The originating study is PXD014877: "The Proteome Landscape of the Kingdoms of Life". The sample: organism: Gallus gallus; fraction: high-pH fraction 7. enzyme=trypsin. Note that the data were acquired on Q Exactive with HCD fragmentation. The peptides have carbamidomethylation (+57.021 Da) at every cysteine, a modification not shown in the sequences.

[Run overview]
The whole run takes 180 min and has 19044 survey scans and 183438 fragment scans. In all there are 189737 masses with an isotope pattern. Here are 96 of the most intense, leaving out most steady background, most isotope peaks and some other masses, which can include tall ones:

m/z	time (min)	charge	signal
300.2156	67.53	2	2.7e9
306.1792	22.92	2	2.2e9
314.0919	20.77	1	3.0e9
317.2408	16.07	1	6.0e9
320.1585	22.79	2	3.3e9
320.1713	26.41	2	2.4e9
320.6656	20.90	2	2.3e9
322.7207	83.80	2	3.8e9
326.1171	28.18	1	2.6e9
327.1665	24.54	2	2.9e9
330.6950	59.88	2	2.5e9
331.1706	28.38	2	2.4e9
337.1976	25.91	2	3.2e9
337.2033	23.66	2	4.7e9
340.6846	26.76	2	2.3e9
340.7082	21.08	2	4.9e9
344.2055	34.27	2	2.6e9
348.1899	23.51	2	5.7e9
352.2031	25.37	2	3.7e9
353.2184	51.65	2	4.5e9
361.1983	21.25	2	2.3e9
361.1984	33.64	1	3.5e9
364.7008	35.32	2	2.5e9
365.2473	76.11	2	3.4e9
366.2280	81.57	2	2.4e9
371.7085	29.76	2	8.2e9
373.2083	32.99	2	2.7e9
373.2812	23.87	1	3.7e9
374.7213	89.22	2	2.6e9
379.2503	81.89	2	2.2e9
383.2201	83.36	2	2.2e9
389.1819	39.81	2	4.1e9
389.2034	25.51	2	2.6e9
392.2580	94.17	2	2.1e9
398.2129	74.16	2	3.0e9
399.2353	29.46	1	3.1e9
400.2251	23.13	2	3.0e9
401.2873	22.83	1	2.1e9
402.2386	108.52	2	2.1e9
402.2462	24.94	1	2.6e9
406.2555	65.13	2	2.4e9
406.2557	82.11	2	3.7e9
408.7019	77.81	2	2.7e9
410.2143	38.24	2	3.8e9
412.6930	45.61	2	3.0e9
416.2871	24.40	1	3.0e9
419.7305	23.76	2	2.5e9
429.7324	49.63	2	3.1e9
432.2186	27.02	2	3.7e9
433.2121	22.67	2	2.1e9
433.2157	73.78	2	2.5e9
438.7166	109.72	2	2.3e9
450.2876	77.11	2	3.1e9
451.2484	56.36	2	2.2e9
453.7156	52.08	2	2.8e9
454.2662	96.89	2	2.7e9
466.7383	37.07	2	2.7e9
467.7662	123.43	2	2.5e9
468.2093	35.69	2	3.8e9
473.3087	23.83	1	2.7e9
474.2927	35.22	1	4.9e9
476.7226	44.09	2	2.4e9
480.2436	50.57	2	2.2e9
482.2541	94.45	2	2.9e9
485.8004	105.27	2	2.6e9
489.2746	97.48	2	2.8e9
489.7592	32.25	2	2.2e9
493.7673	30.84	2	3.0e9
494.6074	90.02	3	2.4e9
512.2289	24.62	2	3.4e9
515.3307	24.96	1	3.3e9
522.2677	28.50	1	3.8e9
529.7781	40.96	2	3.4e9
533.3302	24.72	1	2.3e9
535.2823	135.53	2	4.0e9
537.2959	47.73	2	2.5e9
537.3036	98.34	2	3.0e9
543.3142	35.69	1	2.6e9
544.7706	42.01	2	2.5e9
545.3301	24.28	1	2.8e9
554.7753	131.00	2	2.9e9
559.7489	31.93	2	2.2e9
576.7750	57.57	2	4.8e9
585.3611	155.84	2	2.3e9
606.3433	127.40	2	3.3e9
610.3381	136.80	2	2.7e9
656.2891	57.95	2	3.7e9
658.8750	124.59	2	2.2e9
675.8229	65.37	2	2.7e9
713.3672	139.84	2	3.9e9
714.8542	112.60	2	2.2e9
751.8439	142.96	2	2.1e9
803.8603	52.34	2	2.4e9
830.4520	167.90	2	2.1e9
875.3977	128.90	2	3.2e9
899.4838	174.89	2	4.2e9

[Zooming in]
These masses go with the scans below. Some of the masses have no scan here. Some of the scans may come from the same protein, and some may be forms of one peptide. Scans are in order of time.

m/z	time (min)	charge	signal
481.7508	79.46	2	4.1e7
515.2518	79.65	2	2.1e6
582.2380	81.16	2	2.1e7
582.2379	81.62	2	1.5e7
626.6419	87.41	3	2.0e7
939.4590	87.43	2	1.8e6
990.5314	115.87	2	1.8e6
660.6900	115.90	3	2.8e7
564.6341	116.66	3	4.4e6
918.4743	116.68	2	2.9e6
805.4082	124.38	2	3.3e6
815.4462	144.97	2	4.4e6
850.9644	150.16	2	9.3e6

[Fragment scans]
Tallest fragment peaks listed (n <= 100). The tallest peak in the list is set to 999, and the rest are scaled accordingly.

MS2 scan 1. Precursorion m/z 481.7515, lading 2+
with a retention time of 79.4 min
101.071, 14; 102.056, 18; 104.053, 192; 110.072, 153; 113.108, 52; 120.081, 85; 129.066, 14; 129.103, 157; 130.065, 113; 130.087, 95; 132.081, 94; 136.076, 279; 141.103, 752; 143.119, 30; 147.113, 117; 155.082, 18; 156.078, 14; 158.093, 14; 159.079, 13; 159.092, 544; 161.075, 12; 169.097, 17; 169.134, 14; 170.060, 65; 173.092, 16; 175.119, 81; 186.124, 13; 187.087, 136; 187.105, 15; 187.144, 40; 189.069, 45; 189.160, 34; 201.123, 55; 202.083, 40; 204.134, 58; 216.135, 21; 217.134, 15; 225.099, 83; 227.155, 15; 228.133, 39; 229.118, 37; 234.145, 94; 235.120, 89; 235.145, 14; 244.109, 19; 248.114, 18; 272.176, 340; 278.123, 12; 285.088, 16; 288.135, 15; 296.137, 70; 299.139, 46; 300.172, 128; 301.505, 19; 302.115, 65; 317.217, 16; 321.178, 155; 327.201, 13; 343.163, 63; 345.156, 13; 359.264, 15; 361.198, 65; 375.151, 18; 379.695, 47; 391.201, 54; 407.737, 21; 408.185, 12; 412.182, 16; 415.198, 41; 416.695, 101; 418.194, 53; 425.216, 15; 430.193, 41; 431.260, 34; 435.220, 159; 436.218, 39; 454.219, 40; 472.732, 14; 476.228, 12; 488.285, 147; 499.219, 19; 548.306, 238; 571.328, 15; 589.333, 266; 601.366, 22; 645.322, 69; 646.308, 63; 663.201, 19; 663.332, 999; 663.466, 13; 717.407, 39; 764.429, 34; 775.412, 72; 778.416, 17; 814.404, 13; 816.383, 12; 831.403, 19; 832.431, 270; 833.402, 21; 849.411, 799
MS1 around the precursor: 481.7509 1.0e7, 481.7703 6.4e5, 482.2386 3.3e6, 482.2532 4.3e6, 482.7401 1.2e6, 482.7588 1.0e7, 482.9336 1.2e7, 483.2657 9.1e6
Rank 1: IWDLNSSK
Probability correct: 99%
Assigned peaks:
m/z 129.103: y1-H2O
m/z 130.087: y1-NH3
m/z 147.113: y1
m/z 159.092: W immonium
m/z 201.123: int DL-CO
m/z 202.083: int NS
m/z 216.135: y2-H2O
m/z 228.133: int LN
m/z 229.118: int DL
m/z 234.145: y2
m/z 272.176: a2
m/z 300.172: b2
m/z 302.115: int WD
m/z 321.178: y3
m/z 343.163: int DLN
m/z 415.198: b3
m/z 416.695: y7-NH3^2
m/z 418.194: y4-NH3
m/z 430.193: int DLNS
m/z 435.220: y4
m/z 548.306: y5
m/z 645.322: y6-H2O
m/z 646.308: y6-NH3
m/z 663.332: y6
m/z 816.383: b7
m/z 831.403: y7-H2O
m/z 849.411: y7

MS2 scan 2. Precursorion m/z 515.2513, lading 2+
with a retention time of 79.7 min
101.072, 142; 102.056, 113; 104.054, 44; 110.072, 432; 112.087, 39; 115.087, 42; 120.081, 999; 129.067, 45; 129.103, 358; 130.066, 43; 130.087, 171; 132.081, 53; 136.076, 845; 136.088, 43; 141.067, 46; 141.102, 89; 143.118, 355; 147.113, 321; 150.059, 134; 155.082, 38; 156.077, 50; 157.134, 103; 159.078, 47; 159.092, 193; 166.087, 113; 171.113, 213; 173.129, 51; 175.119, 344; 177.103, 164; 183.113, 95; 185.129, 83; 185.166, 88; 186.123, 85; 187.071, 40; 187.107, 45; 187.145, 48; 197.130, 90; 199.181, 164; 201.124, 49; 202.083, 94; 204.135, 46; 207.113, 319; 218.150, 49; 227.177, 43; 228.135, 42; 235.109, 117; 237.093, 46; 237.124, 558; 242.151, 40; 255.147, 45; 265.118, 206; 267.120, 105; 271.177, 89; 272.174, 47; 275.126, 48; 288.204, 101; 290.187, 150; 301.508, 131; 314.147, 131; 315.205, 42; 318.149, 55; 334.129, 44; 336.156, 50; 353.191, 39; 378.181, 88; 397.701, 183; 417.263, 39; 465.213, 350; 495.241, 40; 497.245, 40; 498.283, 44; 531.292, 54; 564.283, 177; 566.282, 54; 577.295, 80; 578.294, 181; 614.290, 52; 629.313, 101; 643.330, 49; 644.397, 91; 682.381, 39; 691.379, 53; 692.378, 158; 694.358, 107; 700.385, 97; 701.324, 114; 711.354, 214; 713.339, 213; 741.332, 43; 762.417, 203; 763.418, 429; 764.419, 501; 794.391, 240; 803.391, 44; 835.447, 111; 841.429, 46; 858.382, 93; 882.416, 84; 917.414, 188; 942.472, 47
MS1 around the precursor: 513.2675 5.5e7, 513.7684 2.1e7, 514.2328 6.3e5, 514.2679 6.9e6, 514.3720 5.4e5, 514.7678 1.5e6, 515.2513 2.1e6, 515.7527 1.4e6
Rank 1: GLM(ox)FVSCAK picked at isotope +1
Probability correct: 99%
Assigned peaks:
m/z 104.054: M immonium
m/z 120.081: F immonium
m/z 129.103: y1-H2O
m/z 130.087: y1-NH3
m/z 143.118: a2
m/z 147.113: y1
m/z 171.113: b2
m/z 201.124: y2-NH3
m/z 218.150: y2
m/z 318.149: b3
m/z 378.181: y3
m/z 465.213: b4
m/z 564.283: b5
m/z 711.354: y6
m/z 794.391: y7-CH4SO
m/z 858.382: y7

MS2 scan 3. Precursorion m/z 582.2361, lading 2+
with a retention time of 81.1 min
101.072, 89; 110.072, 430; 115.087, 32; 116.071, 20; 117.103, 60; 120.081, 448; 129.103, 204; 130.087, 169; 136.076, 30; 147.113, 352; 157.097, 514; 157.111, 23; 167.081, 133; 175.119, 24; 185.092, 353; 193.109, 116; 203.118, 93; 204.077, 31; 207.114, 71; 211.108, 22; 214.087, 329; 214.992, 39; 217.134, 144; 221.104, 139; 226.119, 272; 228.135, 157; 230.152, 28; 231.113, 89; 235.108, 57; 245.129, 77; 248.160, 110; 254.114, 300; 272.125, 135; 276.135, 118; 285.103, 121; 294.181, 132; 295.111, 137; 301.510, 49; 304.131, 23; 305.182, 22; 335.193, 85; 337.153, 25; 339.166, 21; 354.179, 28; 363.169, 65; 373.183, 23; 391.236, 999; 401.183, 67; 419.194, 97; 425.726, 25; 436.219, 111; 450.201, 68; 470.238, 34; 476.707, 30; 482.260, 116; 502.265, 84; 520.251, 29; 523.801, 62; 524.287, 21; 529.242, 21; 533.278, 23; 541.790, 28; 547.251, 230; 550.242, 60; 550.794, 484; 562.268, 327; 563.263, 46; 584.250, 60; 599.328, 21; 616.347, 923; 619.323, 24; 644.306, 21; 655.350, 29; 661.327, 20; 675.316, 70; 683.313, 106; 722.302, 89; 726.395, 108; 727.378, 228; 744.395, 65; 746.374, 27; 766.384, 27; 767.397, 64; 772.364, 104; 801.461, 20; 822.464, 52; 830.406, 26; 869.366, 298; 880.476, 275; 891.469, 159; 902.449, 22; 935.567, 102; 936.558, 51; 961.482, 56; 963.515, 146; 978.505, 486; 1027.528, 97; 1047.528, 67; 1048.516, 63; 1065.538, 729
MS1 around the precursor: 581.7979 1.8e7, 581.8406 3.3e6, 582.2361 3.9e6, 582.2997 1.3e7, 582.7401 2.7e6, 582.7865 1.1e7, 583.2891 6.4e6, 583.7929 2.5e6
Rank 1: FM(ox)FCPCGTK
Probability correct: 90%
Assigned peaks:
m/z 120.081: F immonium
m/z 129.103: y1-H2O
m/z 130.087: y1-NH3
m/z 147.113: y1
m/z 230.152: y2-H2O
m/z 231.113: b2-CH4SO
m/z 248.160: y2
m/z 295.111: b2
m/z 305.182: y3
m/z 550.242: precursor-CH4SO^2
m/z 562.268: y5
m/z 722.302: y6
m/z 869.366: y7

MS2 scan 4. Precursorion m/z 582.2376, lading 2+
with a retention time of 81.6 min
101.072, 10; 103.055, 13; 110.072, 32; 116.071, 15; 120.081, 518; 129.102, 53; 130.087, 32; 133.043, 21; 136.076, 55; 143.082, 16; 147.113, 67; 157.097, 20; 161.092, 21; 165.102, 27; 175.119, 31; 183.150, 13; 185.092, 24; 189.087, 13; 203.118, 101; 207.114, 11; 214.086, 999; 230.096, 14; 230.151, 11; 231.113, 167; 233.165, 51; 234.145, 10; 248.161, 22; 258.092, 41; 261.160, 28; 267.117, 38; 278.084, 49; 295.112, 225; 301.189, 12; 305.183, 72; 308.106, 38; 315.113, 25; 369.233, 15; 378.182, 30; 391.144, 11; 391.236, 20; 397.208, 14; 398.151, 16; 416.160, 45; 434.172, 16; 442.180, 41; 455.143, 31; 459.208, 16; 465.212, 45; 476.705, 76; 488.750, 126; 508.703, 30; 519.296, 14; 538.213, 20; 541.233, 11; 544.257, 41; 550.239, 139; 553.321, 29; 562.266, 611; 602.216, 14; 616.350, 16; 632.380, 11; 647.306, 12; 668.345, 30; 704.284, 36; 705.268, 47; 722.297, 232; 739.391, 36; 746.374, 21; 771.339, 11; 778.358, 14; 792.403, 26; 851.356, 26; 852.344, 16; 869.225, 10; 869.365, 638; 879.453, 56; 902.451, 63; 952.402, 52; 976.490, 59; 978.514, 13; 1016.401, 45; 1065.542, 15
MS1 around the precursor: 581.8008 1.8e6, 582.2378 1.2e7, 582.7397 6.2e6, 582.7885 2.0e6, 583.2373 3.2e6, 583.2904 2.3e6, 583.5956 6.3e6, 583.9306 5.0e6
The same precursor as scan 3. Recurring here: that scan's b2, y1, y2, y3, y5, y6 and y7.
Rank 1: FM(ox)FCPCGTK
Probability correct: 99%
Assigned peaks:
m/z 120.081: F immonium
m/z 129.102: y1-H2O
m/z 130.087: y1-NH3
m/z 133.043: C(cam) immonium
m/z 147.113: y1
m/z 230.096: int CP-CO
m/z 230.151: y2-H2O
m/z 231.113: b2-CH4SO
m/z 248.161: y2
m/z 258.092: int CP
m/z 267.117: a2
m/z 295.112: b2
m/z 305.183: y3
m/z 308.106: int FC
m/z 315.113: int PCG
m/z 378.182: b3-CH4SO
m/z 416.160: int PCGT
m/z 442.180: b3
m/z 455.143: int M(ox)FC
m/z 465.212: y4
m/z 476.705: y8-CH4SO^2
m/z 508.703: y8^2
m/z 538.213: b4-CH4SO
m/z 544.257: y5-H2O
m/z 550.239: precursor-CH4SO^2
m/z 562.266: y5
m/z 602.216: b4
m/z 704.284: y6-H2O
m/z 705.268: y6-NH3
m/z 722.297: y6
m/z 851.356: y7-H2O
m/z 852.344: y7-NH3
m/z 869.365: y7
m/z 952.402: y8-CH4SO
m/z 1016.401: y8

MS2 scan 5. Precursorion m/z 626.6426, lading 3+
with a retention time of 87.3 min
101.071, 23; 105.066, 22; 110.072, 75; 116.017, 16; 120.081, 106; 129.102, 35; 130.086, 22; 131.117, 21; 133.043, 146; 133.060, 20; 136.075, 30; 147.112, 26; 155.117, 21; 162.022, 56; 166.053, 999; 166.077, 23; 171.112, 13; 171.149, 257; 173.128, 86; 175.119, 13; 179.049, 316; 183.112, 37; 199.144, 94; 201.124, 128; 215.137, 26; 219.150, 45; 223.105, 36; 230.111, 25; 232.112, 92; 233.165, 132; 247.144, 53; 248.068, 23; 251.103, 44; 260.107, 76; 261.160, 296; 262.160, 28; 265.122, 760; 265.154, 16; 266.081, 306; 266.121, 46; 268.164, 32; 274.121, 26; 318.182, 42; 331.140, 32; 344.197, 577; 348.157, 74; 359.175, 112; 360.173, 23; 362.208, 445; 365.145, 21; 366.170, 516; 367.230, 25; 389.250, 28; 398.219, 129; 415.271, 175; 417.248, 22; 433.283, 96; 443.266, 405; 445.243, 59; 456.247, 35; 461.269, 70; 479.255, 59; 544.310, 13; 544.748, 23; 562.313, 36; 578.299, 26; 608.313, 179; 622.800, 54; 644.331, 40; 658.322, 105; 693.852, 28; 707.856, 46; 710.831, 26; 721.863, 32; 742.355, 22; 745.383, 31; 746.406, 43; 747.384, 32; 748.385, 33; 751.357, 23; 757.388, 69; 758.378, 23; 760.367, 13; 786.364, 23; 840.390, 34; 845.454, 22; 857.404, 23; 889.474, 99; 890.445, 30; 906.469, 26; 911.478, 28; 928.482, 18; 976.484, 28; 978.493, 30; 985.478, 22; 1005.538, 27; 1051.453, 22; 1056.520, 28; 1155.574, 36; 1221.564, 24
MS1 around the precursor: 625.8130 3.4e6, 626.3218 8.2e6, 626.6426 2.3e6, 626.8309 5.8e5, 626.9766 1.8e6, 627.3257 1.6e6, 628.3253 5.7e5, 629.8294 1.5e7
Rank 1: VVCVAQGLGHAHGVGAVSC
Probability correct: 99%
Assigned peaks:
m/z 101.071: Q immonium
m/z 110.072: H immonium
m/z 133.043: C(cam) immonium
m/z 171.149: a2
m/z 179.049: y1
m/z 199.144: b2
m/z 248.068: y2-H2O
m/z 266.081: y2
m/z 359.175: b3
m/z 365.145: y3
m/z 710.831: y15^2
m/z 721.863: b15^2
m/z 748.385: b16-H2O^2
m/z 751.357: y16-H2O^2
m/z 757.388: b16^2
m/z 760.367: y16^2
m/z 786.364: y8
m/z 840.390: y17^2
m/z 857.404: y9
m/z 1051.453: y11
m/z 1221.564: y13

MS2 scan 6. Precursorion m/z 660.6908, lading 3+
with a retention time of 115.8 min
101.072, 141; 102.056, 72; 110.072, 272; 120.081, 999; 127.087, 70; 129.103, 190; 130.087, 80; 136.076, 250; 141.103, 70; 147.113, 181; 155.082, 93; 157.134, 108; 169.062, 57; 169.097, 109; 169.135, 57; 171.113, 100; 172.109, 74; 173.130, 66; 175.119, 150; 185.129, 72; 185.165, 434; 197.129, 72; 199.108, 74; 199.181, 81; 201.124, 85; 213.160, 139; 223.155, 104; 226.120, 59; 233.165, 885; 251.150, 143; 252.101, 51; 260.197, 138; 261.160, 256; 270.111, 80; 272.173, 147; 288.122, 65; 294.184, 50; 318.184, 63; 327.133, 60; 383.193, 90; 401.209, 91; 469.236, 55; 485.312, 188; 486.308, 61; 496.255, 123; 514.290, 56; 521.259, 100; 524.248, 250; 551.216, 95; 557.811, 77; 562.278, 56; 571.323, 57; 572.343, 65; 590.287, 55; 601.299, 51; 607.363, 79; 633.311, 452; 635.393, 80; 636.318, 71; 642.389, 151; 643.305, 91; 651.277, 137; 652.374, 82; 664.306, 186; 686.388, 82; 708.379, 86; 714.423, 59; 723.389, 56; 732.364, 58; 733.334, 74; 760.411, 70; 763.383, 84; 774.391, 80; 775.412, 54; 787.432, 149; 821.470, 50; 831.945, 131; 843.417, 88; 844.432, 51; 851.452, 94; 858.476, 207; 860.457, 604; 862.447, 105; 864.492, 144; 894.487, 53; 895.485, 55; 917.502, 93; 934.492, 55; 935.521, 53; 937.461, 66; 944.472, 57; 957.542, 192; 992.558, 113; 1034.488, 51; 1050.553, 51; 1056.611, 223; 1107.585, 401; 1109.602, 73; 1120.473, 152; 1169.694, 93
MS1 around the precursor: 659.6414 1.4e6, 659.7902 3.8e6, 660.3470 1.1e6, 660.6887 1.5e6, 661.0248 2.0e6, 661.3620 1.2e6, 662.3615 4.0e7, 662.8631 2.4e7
Rank 1: FLGPGDSHIVVATNSPQLK
Probability correct: 99%
Assigned peaks:
m/z 101.072: Q immonium
m/z 110.072: H immonium
m/z 120.081: F immonium
m/z 129.103: y1-H2O
m/z 130.087: y1-NH3
m/z 147.113: y1
m/z 233.165: a2
m/z 260.197: y2
m/z 261.160: b2
m/z 270.111: int PGD
m/z 318.184: b3
m/z 327.133: int GPGD
m/z 485.312: y4
m/z 572.343: y5
m/z 686.388: y6
m/z 787.432: y7
m/z 831.945: y16^2
m/z 851.452: y17-H2O^2
m/z 858.476: y8
m/z 860.457: y17^2
m/z 957.542: y9
m/z 1056.611: y10
m/z 1169.694: y11

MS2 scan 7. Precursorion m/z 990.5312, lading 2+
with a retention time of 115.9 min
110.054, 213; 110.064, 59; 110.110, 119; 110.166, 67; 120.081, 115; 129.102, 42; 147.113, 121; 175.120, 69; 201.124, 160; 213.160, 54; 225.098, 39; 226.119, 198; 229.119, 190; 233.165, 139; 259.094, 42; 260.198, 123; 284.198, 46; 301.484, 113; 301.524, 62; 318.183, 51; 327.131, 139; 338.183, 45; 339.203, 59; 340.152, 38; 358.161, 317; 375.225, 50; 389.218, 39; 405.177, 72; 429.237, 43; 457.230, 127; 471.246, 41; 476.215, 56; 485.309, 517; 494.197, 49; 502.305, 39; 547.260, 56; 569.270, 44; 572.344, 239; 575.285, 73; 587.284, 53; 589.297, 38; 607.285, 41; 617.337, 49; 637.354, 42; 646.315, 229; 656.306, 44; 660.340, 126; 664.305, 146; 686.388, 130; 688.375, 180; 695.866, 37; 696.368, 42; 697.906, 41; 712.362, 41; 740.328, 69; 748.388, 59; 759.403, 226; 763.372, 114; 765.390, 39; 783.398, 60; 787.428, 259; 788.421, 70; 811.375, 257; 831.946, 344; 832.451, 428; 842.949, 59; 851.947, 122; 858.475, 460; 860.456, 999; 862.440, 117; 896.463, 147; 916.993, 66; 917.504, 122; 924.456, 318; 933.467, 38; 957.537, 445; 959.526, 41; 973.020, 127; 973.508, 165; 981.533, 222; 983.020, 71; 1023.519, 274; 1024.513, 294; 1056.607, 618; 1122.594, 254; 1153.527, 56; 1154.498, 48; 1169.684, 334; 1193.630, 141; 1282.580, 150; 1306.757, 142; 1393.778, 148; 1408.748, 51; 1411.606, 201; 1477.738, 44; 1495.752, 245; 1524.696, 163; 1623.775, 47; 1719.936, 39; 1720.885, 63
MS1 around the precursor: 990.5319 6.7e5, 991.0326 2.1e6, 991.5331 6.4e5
The same neutral mass as scan 6, in a different charge state and at about the same time. Shared peaks include that scan's y6, y7, y8, y9, y10, y11, y16^2 and y17^2.
Rank 1: FLGPGDSHIVVATNSPQLK
Probability correct: 99%
Assigned peaks:
m/z 120.081: F immonium
m/z 129.102: y1-H2O
m/z 147.113: y1
m/z 213.160: int IV
m/z 225.098: int SH
m/z 226.119: int PQ
m/z 233.165: a2
m/z 260.198: y2
m/z 318.183: b3
m/z 327.131: int GPGD
m/z 338.183: int SHI
m/z 339.203: int PQL
m/z 485.309: y4
m/z 494.197: int PGDSH
m/z 569.270: b6-H2O
m/z 572.344: y5
m/z 587.284: b6
m/z 607.285: int PGDSHI
m/z 656.306: b7-H2O
m/z 686.388: y6
m/z 695.866: b14-H2O^2
m/z 696.368: b14-H2O^2+i
m/z 748.388: b15^2
m/z 787.428: y7
m/z 811.375: b8
m/z 831.946: y16^2
m/z 832.451: y16^2+i
m/z 851.947: b17-H2O^2
m/z 858.475: y8
m/z 860.456: y17^2
m/z 896.463: a9
m/z 916.993: y18^2
m/z 924.456: b9
m/z 957.537: y9
m/z 981.533: precursor-H2O^2
m/z 1023.519: b10
m/z 1056.607: y10
m/z 1122.594: b11
m/z 1169.684: y11
m/z 1193.630: b12
m/z 1306.757: y12
m/z 1393.778: y13
m/z 1408.748: b14
m/z 1477.738: b15-H2O
m/z 1495.752: b15
m/z 1719.936: y17
m/z 1720.885: b17

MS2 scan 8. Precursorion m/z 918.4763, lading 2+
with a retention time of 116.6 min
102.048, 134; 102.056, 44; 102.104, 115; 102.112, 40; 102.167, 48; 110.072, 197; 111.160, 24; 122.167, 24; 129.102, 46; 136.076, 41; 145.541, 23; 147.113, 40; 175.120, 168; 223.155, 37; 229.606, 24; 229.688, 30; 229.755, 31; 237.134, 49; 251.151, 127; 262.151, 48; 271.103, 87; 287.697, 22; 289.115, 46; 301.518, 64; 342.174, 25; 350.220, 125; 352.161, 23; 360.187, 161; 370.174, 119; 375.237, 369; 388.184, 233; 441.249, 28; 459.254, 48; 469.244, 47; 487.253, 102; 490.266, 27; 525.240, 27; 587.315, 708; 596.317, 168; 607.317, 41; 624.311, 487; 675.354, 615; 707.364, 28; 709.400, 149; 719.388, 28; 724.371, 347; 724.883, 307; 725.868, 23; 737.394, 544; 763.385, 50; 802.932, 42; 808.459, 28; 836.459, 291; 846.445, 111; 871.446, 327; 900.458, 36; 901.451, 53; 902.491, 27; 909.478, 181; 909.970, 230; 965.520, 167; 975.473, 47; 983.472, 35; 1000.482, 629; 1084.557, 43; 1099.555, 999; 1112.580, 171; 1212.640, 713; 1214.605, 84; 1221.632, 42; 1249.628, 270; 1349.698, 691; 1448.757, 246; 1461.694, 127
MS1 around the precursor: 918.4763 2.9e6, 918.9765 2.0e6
Rank 1: GSSGVVHLVEFHPDISR
Probability correct: 99%
Assigned peaks:
m/z 102.056: E immonium
m/z 110.072: H immonium
m/z 175.120: y1
m/z 223.155: int HL-CO
m/z 237.134: int VH
m/z 251.151: int HL
m/z 262.151: y2
m/z 271.103: b4-H2O
m/z 289.115: b4
m/z 350.220: int VHL
m/z 360.187: a5
m/z 370.174: b5-H2O
m/z 375.237: y3
m/z 388.184: b5
m/z 459.254: a6
m/z 469.244: b6-H2O
m/z 487.253: b6
m/z 490.266: y4
m/z 587.315: y5
m/z 596.317: a7
m/z 624.311: b7
m/z 675.354: y11^2
m/z 709.400: a8
m/z 719.388: b8-H2O
m/z 724.371: y6
m/z 724.883: y12^2
m/z 737.394: b8
m/z 802.932: y14^2
m/z 836.459: b9
m/z 846.445: y15^2
m/z 871.446: y7
m/z 909.478: precursor-H2O^2
m/z 909.970: precursor-NH3^2
m/z 965.520: b10
m/z 983.472: y8-NH3
m/z 1000.482: y8
m/z 1099.555: y9
m/z 1112.580: b11
m/z 1212.640: y10
m/z 1221.632: a12
m/z 1249.628: b12
m/z 1349.698: y11
m/z 1448.757: y12
m/z 1461.694: b14

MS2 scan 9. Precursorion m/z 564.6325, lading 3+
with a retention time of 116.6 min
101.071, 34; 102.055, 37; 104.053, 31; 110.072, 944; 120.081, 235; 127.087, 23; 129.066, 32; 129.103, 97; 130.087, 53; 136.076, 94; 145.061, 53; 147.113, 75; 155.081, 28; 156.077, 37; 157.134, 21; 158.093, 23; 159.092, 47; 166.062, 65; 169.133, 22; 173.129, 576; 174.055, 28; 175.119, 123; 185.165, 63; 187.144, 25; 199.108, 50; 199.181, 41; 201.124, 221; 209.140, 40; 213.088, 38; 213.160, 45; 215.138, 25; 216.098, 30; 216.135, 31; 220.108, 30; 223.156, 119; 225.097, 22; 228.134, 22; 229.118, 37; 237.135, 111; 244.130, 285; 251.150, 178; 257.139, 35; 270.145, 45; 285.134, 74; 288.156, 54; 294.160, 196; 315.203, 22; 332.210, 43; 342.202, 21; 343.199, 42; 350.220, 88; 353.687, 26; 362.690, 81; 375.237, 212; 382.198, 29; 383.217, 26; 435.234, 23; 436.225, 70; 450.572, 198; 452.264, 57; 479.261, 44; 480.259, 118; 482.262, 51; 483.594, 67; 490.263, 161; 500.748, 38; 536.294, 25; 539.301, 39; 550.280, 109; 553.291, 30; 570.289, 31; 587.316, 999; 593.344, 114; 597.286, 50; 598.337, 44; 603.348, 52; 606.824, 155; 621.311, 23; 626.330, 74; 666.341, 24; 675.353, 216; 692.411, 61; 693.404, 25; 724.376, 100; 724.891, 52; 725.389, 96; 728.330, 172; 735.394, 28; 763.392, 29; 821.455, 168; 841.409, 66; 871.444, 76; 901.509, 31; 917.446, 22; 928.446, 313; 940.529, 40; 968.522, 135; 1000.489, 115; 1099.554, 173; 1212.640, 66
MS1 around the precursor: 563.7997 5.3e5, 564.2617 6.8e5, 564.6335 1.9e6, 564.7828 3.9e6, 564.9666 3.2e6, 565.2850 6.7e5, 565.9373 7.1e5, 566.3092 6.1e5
Relative to scan 8, this peptide measures about 144.06 Da lighter. The two peak together, so the shorter may have broken off the longer in the ion source. Shared peaks include that scan's y5, y6, y7, y8, y9, y10, y11^2 and y12^2. Moved by the same mass: that scan's b6 to 343.199 (b4 here), b7 to 480.259 (b5 here), b8 to 593.344 (b6 here), b9 to 692.411 (b7 here), b10 to 821.455 (b8 here).
Rank 1: SGVVHLVEFHPDISR
Probability correct: 99%
Assigned peaks:
m/z 102.055: E immonium
m/z 110.072: H immonium
m/z 120.081: F immonium
m/z 145.061: b2
m/z 158.093: y1-NH3
m/z 173.129: int IS-CO
m/z 175.119: y1
m/z 185.165: int LV-CO
m/z 201.124: int IS
m/z 209.140: int VH-CO
m/z 213.088: int PD
m/z 213.160: int LV
m/z 216.135: a3
m/z 223.156: int HL-CO
m/z 229.118: int VE
m/z 237.135: int VH
m/z 244.130: b3
m/z 251.150: int HL
m/z 257.139: int FH-CO
m/z 285.134: int FH
m/z 294.160: y5^2
m/z 315.203: a4
m/z 342.202: int LVE
m/z 343.199: b4
m/z 350.220: int VHL
m/z 353.687: y6-H2O^2
m/z 362.690: y6^2
m/z 375.237: y3
m/z 436.225: y7^2
m/z 452.264: a5
m/z 479.261: int HLVE
m/z 480.259: b5
m/z 483.594: y12^3
m/z 490.263: y4
m/z 500.748: y8^2
m/z 550.280: y9^2
m/z 553.291: b10^2
m/z 570.289: y5-NH3
m/z 587.316: y5
m/z 593.344: b6
m/z 606.824: y10^2
m/z 675.353: y11^2
m/z 692.411: b7
m/z 724.376: y6
m/z 724.891: y12^2
m/z 821.455: b8
m/z 871.444: y7
m/z 940.529: a9
m/z 968.522: b9
m/z 1000.489: y8
m/z 1099.554: y9
m/z 1212.640: y10

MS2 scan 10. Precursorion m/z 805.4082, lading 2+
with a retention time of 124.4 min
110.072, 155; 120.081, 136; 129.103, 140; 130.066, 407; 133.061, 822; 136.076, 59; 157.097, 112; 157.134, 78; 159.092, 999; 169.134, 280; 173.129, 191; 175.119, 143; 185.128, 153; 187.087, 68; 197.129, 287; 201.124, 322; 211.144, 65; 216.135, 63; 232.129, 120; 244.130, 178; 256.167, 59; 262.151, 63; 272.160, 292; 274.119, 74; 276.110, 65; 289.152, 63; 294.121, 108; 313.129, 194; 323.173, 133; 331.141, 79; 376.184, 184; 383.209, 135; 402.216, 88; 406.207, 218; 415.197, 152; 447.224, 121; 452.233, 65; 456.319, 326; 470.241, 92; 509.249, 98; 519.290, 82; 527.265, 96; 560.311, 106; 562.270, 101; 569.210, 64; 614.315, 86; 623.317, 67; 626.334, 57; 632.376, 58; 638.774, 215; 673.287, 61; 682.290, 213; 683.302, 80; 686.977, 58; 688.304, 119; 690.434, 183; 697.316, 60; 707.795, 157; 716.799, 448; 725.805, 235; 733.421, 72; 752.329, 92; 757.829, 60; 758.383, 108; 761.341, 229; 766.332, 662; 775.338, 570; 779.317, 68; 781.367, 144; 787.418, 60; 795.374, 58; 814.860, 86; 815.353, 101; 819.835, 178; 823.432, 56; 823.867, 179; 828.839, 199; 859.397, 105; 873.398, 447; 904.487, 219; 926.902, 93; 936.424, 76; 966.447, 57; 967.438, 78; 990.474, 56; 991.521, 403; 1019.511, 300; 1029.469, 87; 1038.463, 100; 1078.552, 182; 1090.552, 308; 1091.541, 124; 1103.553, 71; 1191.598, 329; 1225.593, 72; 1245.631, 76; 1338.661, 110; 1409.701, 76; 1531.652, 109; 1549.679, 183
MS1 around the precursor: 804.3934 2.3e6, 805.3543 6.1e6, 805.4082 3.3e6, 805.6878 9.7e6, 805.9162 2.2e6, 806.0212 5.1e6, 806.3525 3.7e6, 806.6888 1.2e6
Rank 1: SLAFTADGNTLISSGR
Probability correct: 90%
Assigned peaks:
m/z 120.081: F immonium
m/z 173.129: a2
m/z 175.119: y1
m/z 201.124: b2
m/z 272.160: b3
m/z 406.207: y4
m/z 519.290: y5
m/z 632.376: y6
m/z 733.421: y7
m/z 859.397: b9-H2O
m/z 904.487: y9
m/z 1019.511: y10
m/z 1090.552: y11
m/z 1091.541: b11
m/z 1191.598: y12
m/z 1338.661: y13
m/z 1409.701: y14

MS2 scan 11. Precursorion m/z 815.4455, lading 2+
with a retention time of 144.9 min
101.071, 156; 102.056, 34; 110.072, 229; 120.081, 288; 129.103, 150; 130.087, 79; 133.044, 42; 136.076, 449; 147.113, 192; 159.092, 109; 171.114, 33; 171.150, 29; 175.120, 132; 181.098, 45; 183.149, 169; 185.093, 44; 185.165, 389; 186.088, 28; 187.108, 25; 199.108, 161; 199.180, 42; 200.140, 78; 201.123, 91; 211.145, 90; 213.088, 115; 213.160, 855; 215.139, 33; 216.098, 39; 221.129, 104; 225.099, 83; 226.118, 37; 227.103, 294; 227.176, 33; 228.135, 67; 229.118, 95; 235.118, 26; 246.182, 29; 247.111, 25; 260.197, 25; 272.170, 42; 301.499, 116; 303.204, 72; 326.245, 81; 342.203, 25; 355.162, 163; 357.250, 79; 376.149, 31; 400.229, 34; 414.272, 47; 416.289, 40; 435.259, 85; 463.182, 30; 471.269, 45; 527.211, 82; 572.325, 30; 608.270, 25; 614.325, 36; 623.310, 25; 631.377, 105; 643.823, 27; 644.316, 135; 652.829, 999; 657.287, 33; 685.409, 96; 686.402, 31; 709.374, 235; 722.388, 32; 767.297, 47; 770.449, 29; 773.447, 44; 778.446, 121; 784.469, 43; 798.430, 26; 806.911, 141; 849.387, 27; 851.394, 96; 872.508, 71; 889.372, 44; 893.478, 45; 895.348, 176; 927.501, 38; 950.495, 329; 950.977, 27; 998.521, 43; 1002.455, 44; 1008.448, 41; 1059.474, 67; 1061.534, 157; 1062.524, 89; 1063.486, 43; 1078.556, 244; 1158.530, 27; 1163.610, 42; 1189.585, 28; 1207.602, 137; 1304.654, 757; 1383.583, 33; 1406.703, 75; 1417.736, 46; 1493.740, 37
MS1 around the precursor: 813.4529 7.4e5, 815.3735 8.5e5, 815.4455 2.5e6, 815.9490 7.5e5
Rank 1: VLLPEQGDFSQLGVK
Probability correct: 99%
Assigned peaks:
m/z 101.071: Q immonium
m/z 102.056: E immonium
m/z 120.081: F immonium
m/z 129.103: y1-H2O
m/z 130.087: y1-NH3
m/z 147.113: y1
m/z 171.114: int LG
m/z 183.149: int LP-CO
m/z 185.165: a2
m/z 186.088: int QG
m/z 199.108: int PE-CO
m/z 199.180: int LL-CO
m/z 211.145: int LP
m/z 213.160: b2
m/z 216.098: int SQ
m/z 227.103: int PE
m/z 227.176: int LL
m/z 246.182: y2
m/z 303.204: y3
m/z 326.245: b3
m/z 355.162: int PEQ
m/z 416.289: y4
m/z 527.211: int PEQGD
m/z 631.377: y6
m/z 643.823: y12-H2O^2
m/z 644.316: y12-NH3^2
m/z 652.829: y12^2
m/z 709.374: y13^2
m/z 778.446: y7
m/z 893.478: y8
m/z 950.495: y9
m/z 1061.534: y10-NH3
m/z 1078.556: y10
m/z 1189.585: y11-H2O
m/z 1207.602: y11
m/z 1304.654: y12
m/z 1417.736: y13

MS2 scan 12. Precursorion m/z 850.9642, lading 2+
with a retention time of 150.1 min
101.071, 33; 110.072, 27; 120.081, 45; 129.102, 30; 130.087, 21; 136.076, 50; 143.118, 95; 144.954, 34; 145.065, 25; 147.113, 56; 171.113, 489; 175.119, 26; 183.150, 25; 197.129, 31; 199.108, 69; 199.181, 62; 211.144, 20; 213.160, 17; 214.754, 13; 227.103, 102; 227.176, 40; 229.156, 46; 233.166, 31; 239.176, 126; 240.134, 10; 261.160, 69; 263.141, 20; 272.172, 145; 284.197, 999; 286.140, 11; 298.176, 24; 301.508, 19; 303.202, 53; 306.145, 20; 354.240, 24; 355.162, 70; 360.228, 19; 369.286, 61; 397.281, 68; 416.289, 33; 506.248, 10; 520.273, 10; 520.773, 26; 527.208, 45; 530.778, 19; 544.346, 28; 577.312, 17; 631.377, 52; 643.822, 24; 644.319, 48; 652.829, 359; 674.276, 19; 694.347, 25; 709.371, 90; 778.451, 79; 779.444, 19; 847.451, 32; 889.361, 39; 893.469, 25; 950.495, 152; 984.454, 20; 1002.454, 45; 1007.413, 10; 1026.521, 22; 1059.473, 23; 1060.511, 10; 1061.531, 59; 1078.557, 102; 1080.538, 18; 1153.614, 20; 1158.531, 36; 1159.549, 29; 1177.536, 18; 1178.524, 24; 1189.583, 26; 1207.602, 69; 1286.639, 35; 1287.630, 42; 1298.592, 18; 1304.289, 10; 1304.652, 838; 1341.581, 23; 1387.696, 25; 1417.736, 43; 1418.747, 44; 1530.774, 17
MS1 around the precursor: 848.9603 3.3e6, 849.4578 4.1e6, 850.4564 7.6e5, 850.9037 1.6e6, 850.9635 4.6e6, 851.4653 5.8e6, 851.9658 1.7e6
Relative to scan 11, this peptide measures about 71.04 Da heavier. The peaks in common include scan 11's y8, y9, y10, y11, y12, y12^2, y13 and y13^2. Moved by the same mass: scan 11's b2 to 284.197 (b3 here), b3 to 397.281 (b4 here).
Rank 1: AVLLPEQGDFSQLGVK
Probability correct: 99%
Assigned peaks:
m/z 101.071: Q immonium
m/z 120.081: F immonium
m/z 129.102: y1-H2O
m/z 130.087: y1-NH3
m/z 143.118: a2
m/z 147.113: y1
m/z 171.113: b2
m/z 183.150: int LP-CO
m/z 199.108: int PE-CO
m/z 199.181: int LL-CO
m/z 211.144: int LP
m/z 213.160: int VL
m/z 227.103: int PE
m/z 227.176: int LL
m/z 229.156: y2-NH3
m/z 284.197: b3
m/z 303.202: y3
m/z 355.162: int PEQ
m/z 369.286: a4
m/z 397.281: b4
m/z 416.289: y4
m/z 527.208: int PEQGD
m/z 530.778: y10-H2O^2
m/z 544.346: y5
m/z 631.377: y6
m/z 643.822: y12-H2O^2
m/z 644.319: y12-NH3^2
m/z 652.829: y12^2
m/z 674.276: int PEQGDF
m/z 709.371: y13^2
m/z 778.451: y7
m/z 893.469: y8
m/z 950.495: y9
m/z 1061.531: y10-NH3
m/z 1078.557: y10
m/z 1189.583: y11-H2O
m/z 1207.602: y11
m/z 1286.639: y12-H2O
m/z 1287.630: y12-NH3
m/z 1304.652: y12
m/z 1417.736: y13
m/z 1418.747: y13+i

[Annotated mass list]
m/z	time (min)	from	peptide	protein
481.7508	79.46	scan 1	IWDLNSSK	U3 small nucleolar RNA-associated protein 13 C-terminal domain-containing protein (Q5ZMD3)
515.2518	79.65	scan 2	GLM(ox)FVSCAK picked at isotope +1	U3 small nucleolar RNA-associated protein 13 C-terminal domain-containing protein (Q5ZMD3)
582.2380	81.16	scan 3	FM(ox)FCPCGTK	U3 small nucleolar RNA-associated protein 13 C-terminal domain-containing protein (Q5ZMD3)
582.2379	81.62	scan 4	FM(ox)FCPCGTK	U3 small nucleolar RNA-associated protein 13 C-terminal domain-containing protein (Q5ZMD3)
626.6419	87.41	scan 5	VVCVAQGLGHAHGVGAVSC	U3 small nucleolar RNA-associated protein 13 C-terminal domain-containing protein (Q5ZMD3)
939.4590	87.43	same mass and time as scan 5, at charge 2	VVCVAQGLGHAHGVGAVSC	U3 small nucleolar RNA-associated protein 13 C-terminal domain-containing protein (Q5ZMD3)
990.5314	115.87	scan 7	FLGPGDSHIVVATNSPQLK	U3 small nucleolar RNA-associated protein 13 C-terminal domain-containing protein (Q5ZMD3)
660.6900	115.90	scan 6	FLGPGDSHIVVATNSPQLK	U3 small nucleolar RNA-associated protein 13 C-terminal domain-containing protein (Q5ZMD3)
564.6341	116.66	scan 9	SGVVHLVEFHPDISR	U3 small nucleolar RNA-associated protein 13 C-terminal domain-containing protein (Q5ZMD3)
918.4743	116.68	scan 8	GSSGVVHLVEFHPDISR	U3 small nucleolar RNA-associated protein 13 C-terminal domain-containing protein (Q5ZMD3)
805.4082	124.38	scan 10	SLAFTADGNTLISSGR	U3 small nucleolar RNA-associated protein 13 C-terminal domain-containing protein (Q5ZMD3)
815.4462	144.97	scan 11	VLLPEQGDFSQLGVK	U3 small nucleolar RNA-associated protein 13 C-terminal domain-containing protein (Q5ZMD3)
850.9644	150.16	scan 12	AVLLPEQGDFSQLGVK	U3 small nucleolar RNA-associated protein 13 C-terminal domain-containing protein (Q5ZMD3)

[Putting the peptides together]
- Scans 1, 2, 3, 4, 5, 6, 7, 8, 9, 10, 11 and 12: 10 peptides of U3 small nucleolar RNA-associated protein 13 C-terminal domain-containing protein (RCJMB04_2i1, Q5ZMD3). These scans cover residues 39-47, 150-166, 180-187, 201-216, 243-258, 352-370, 398-406 and 421-439 of its 812 residues.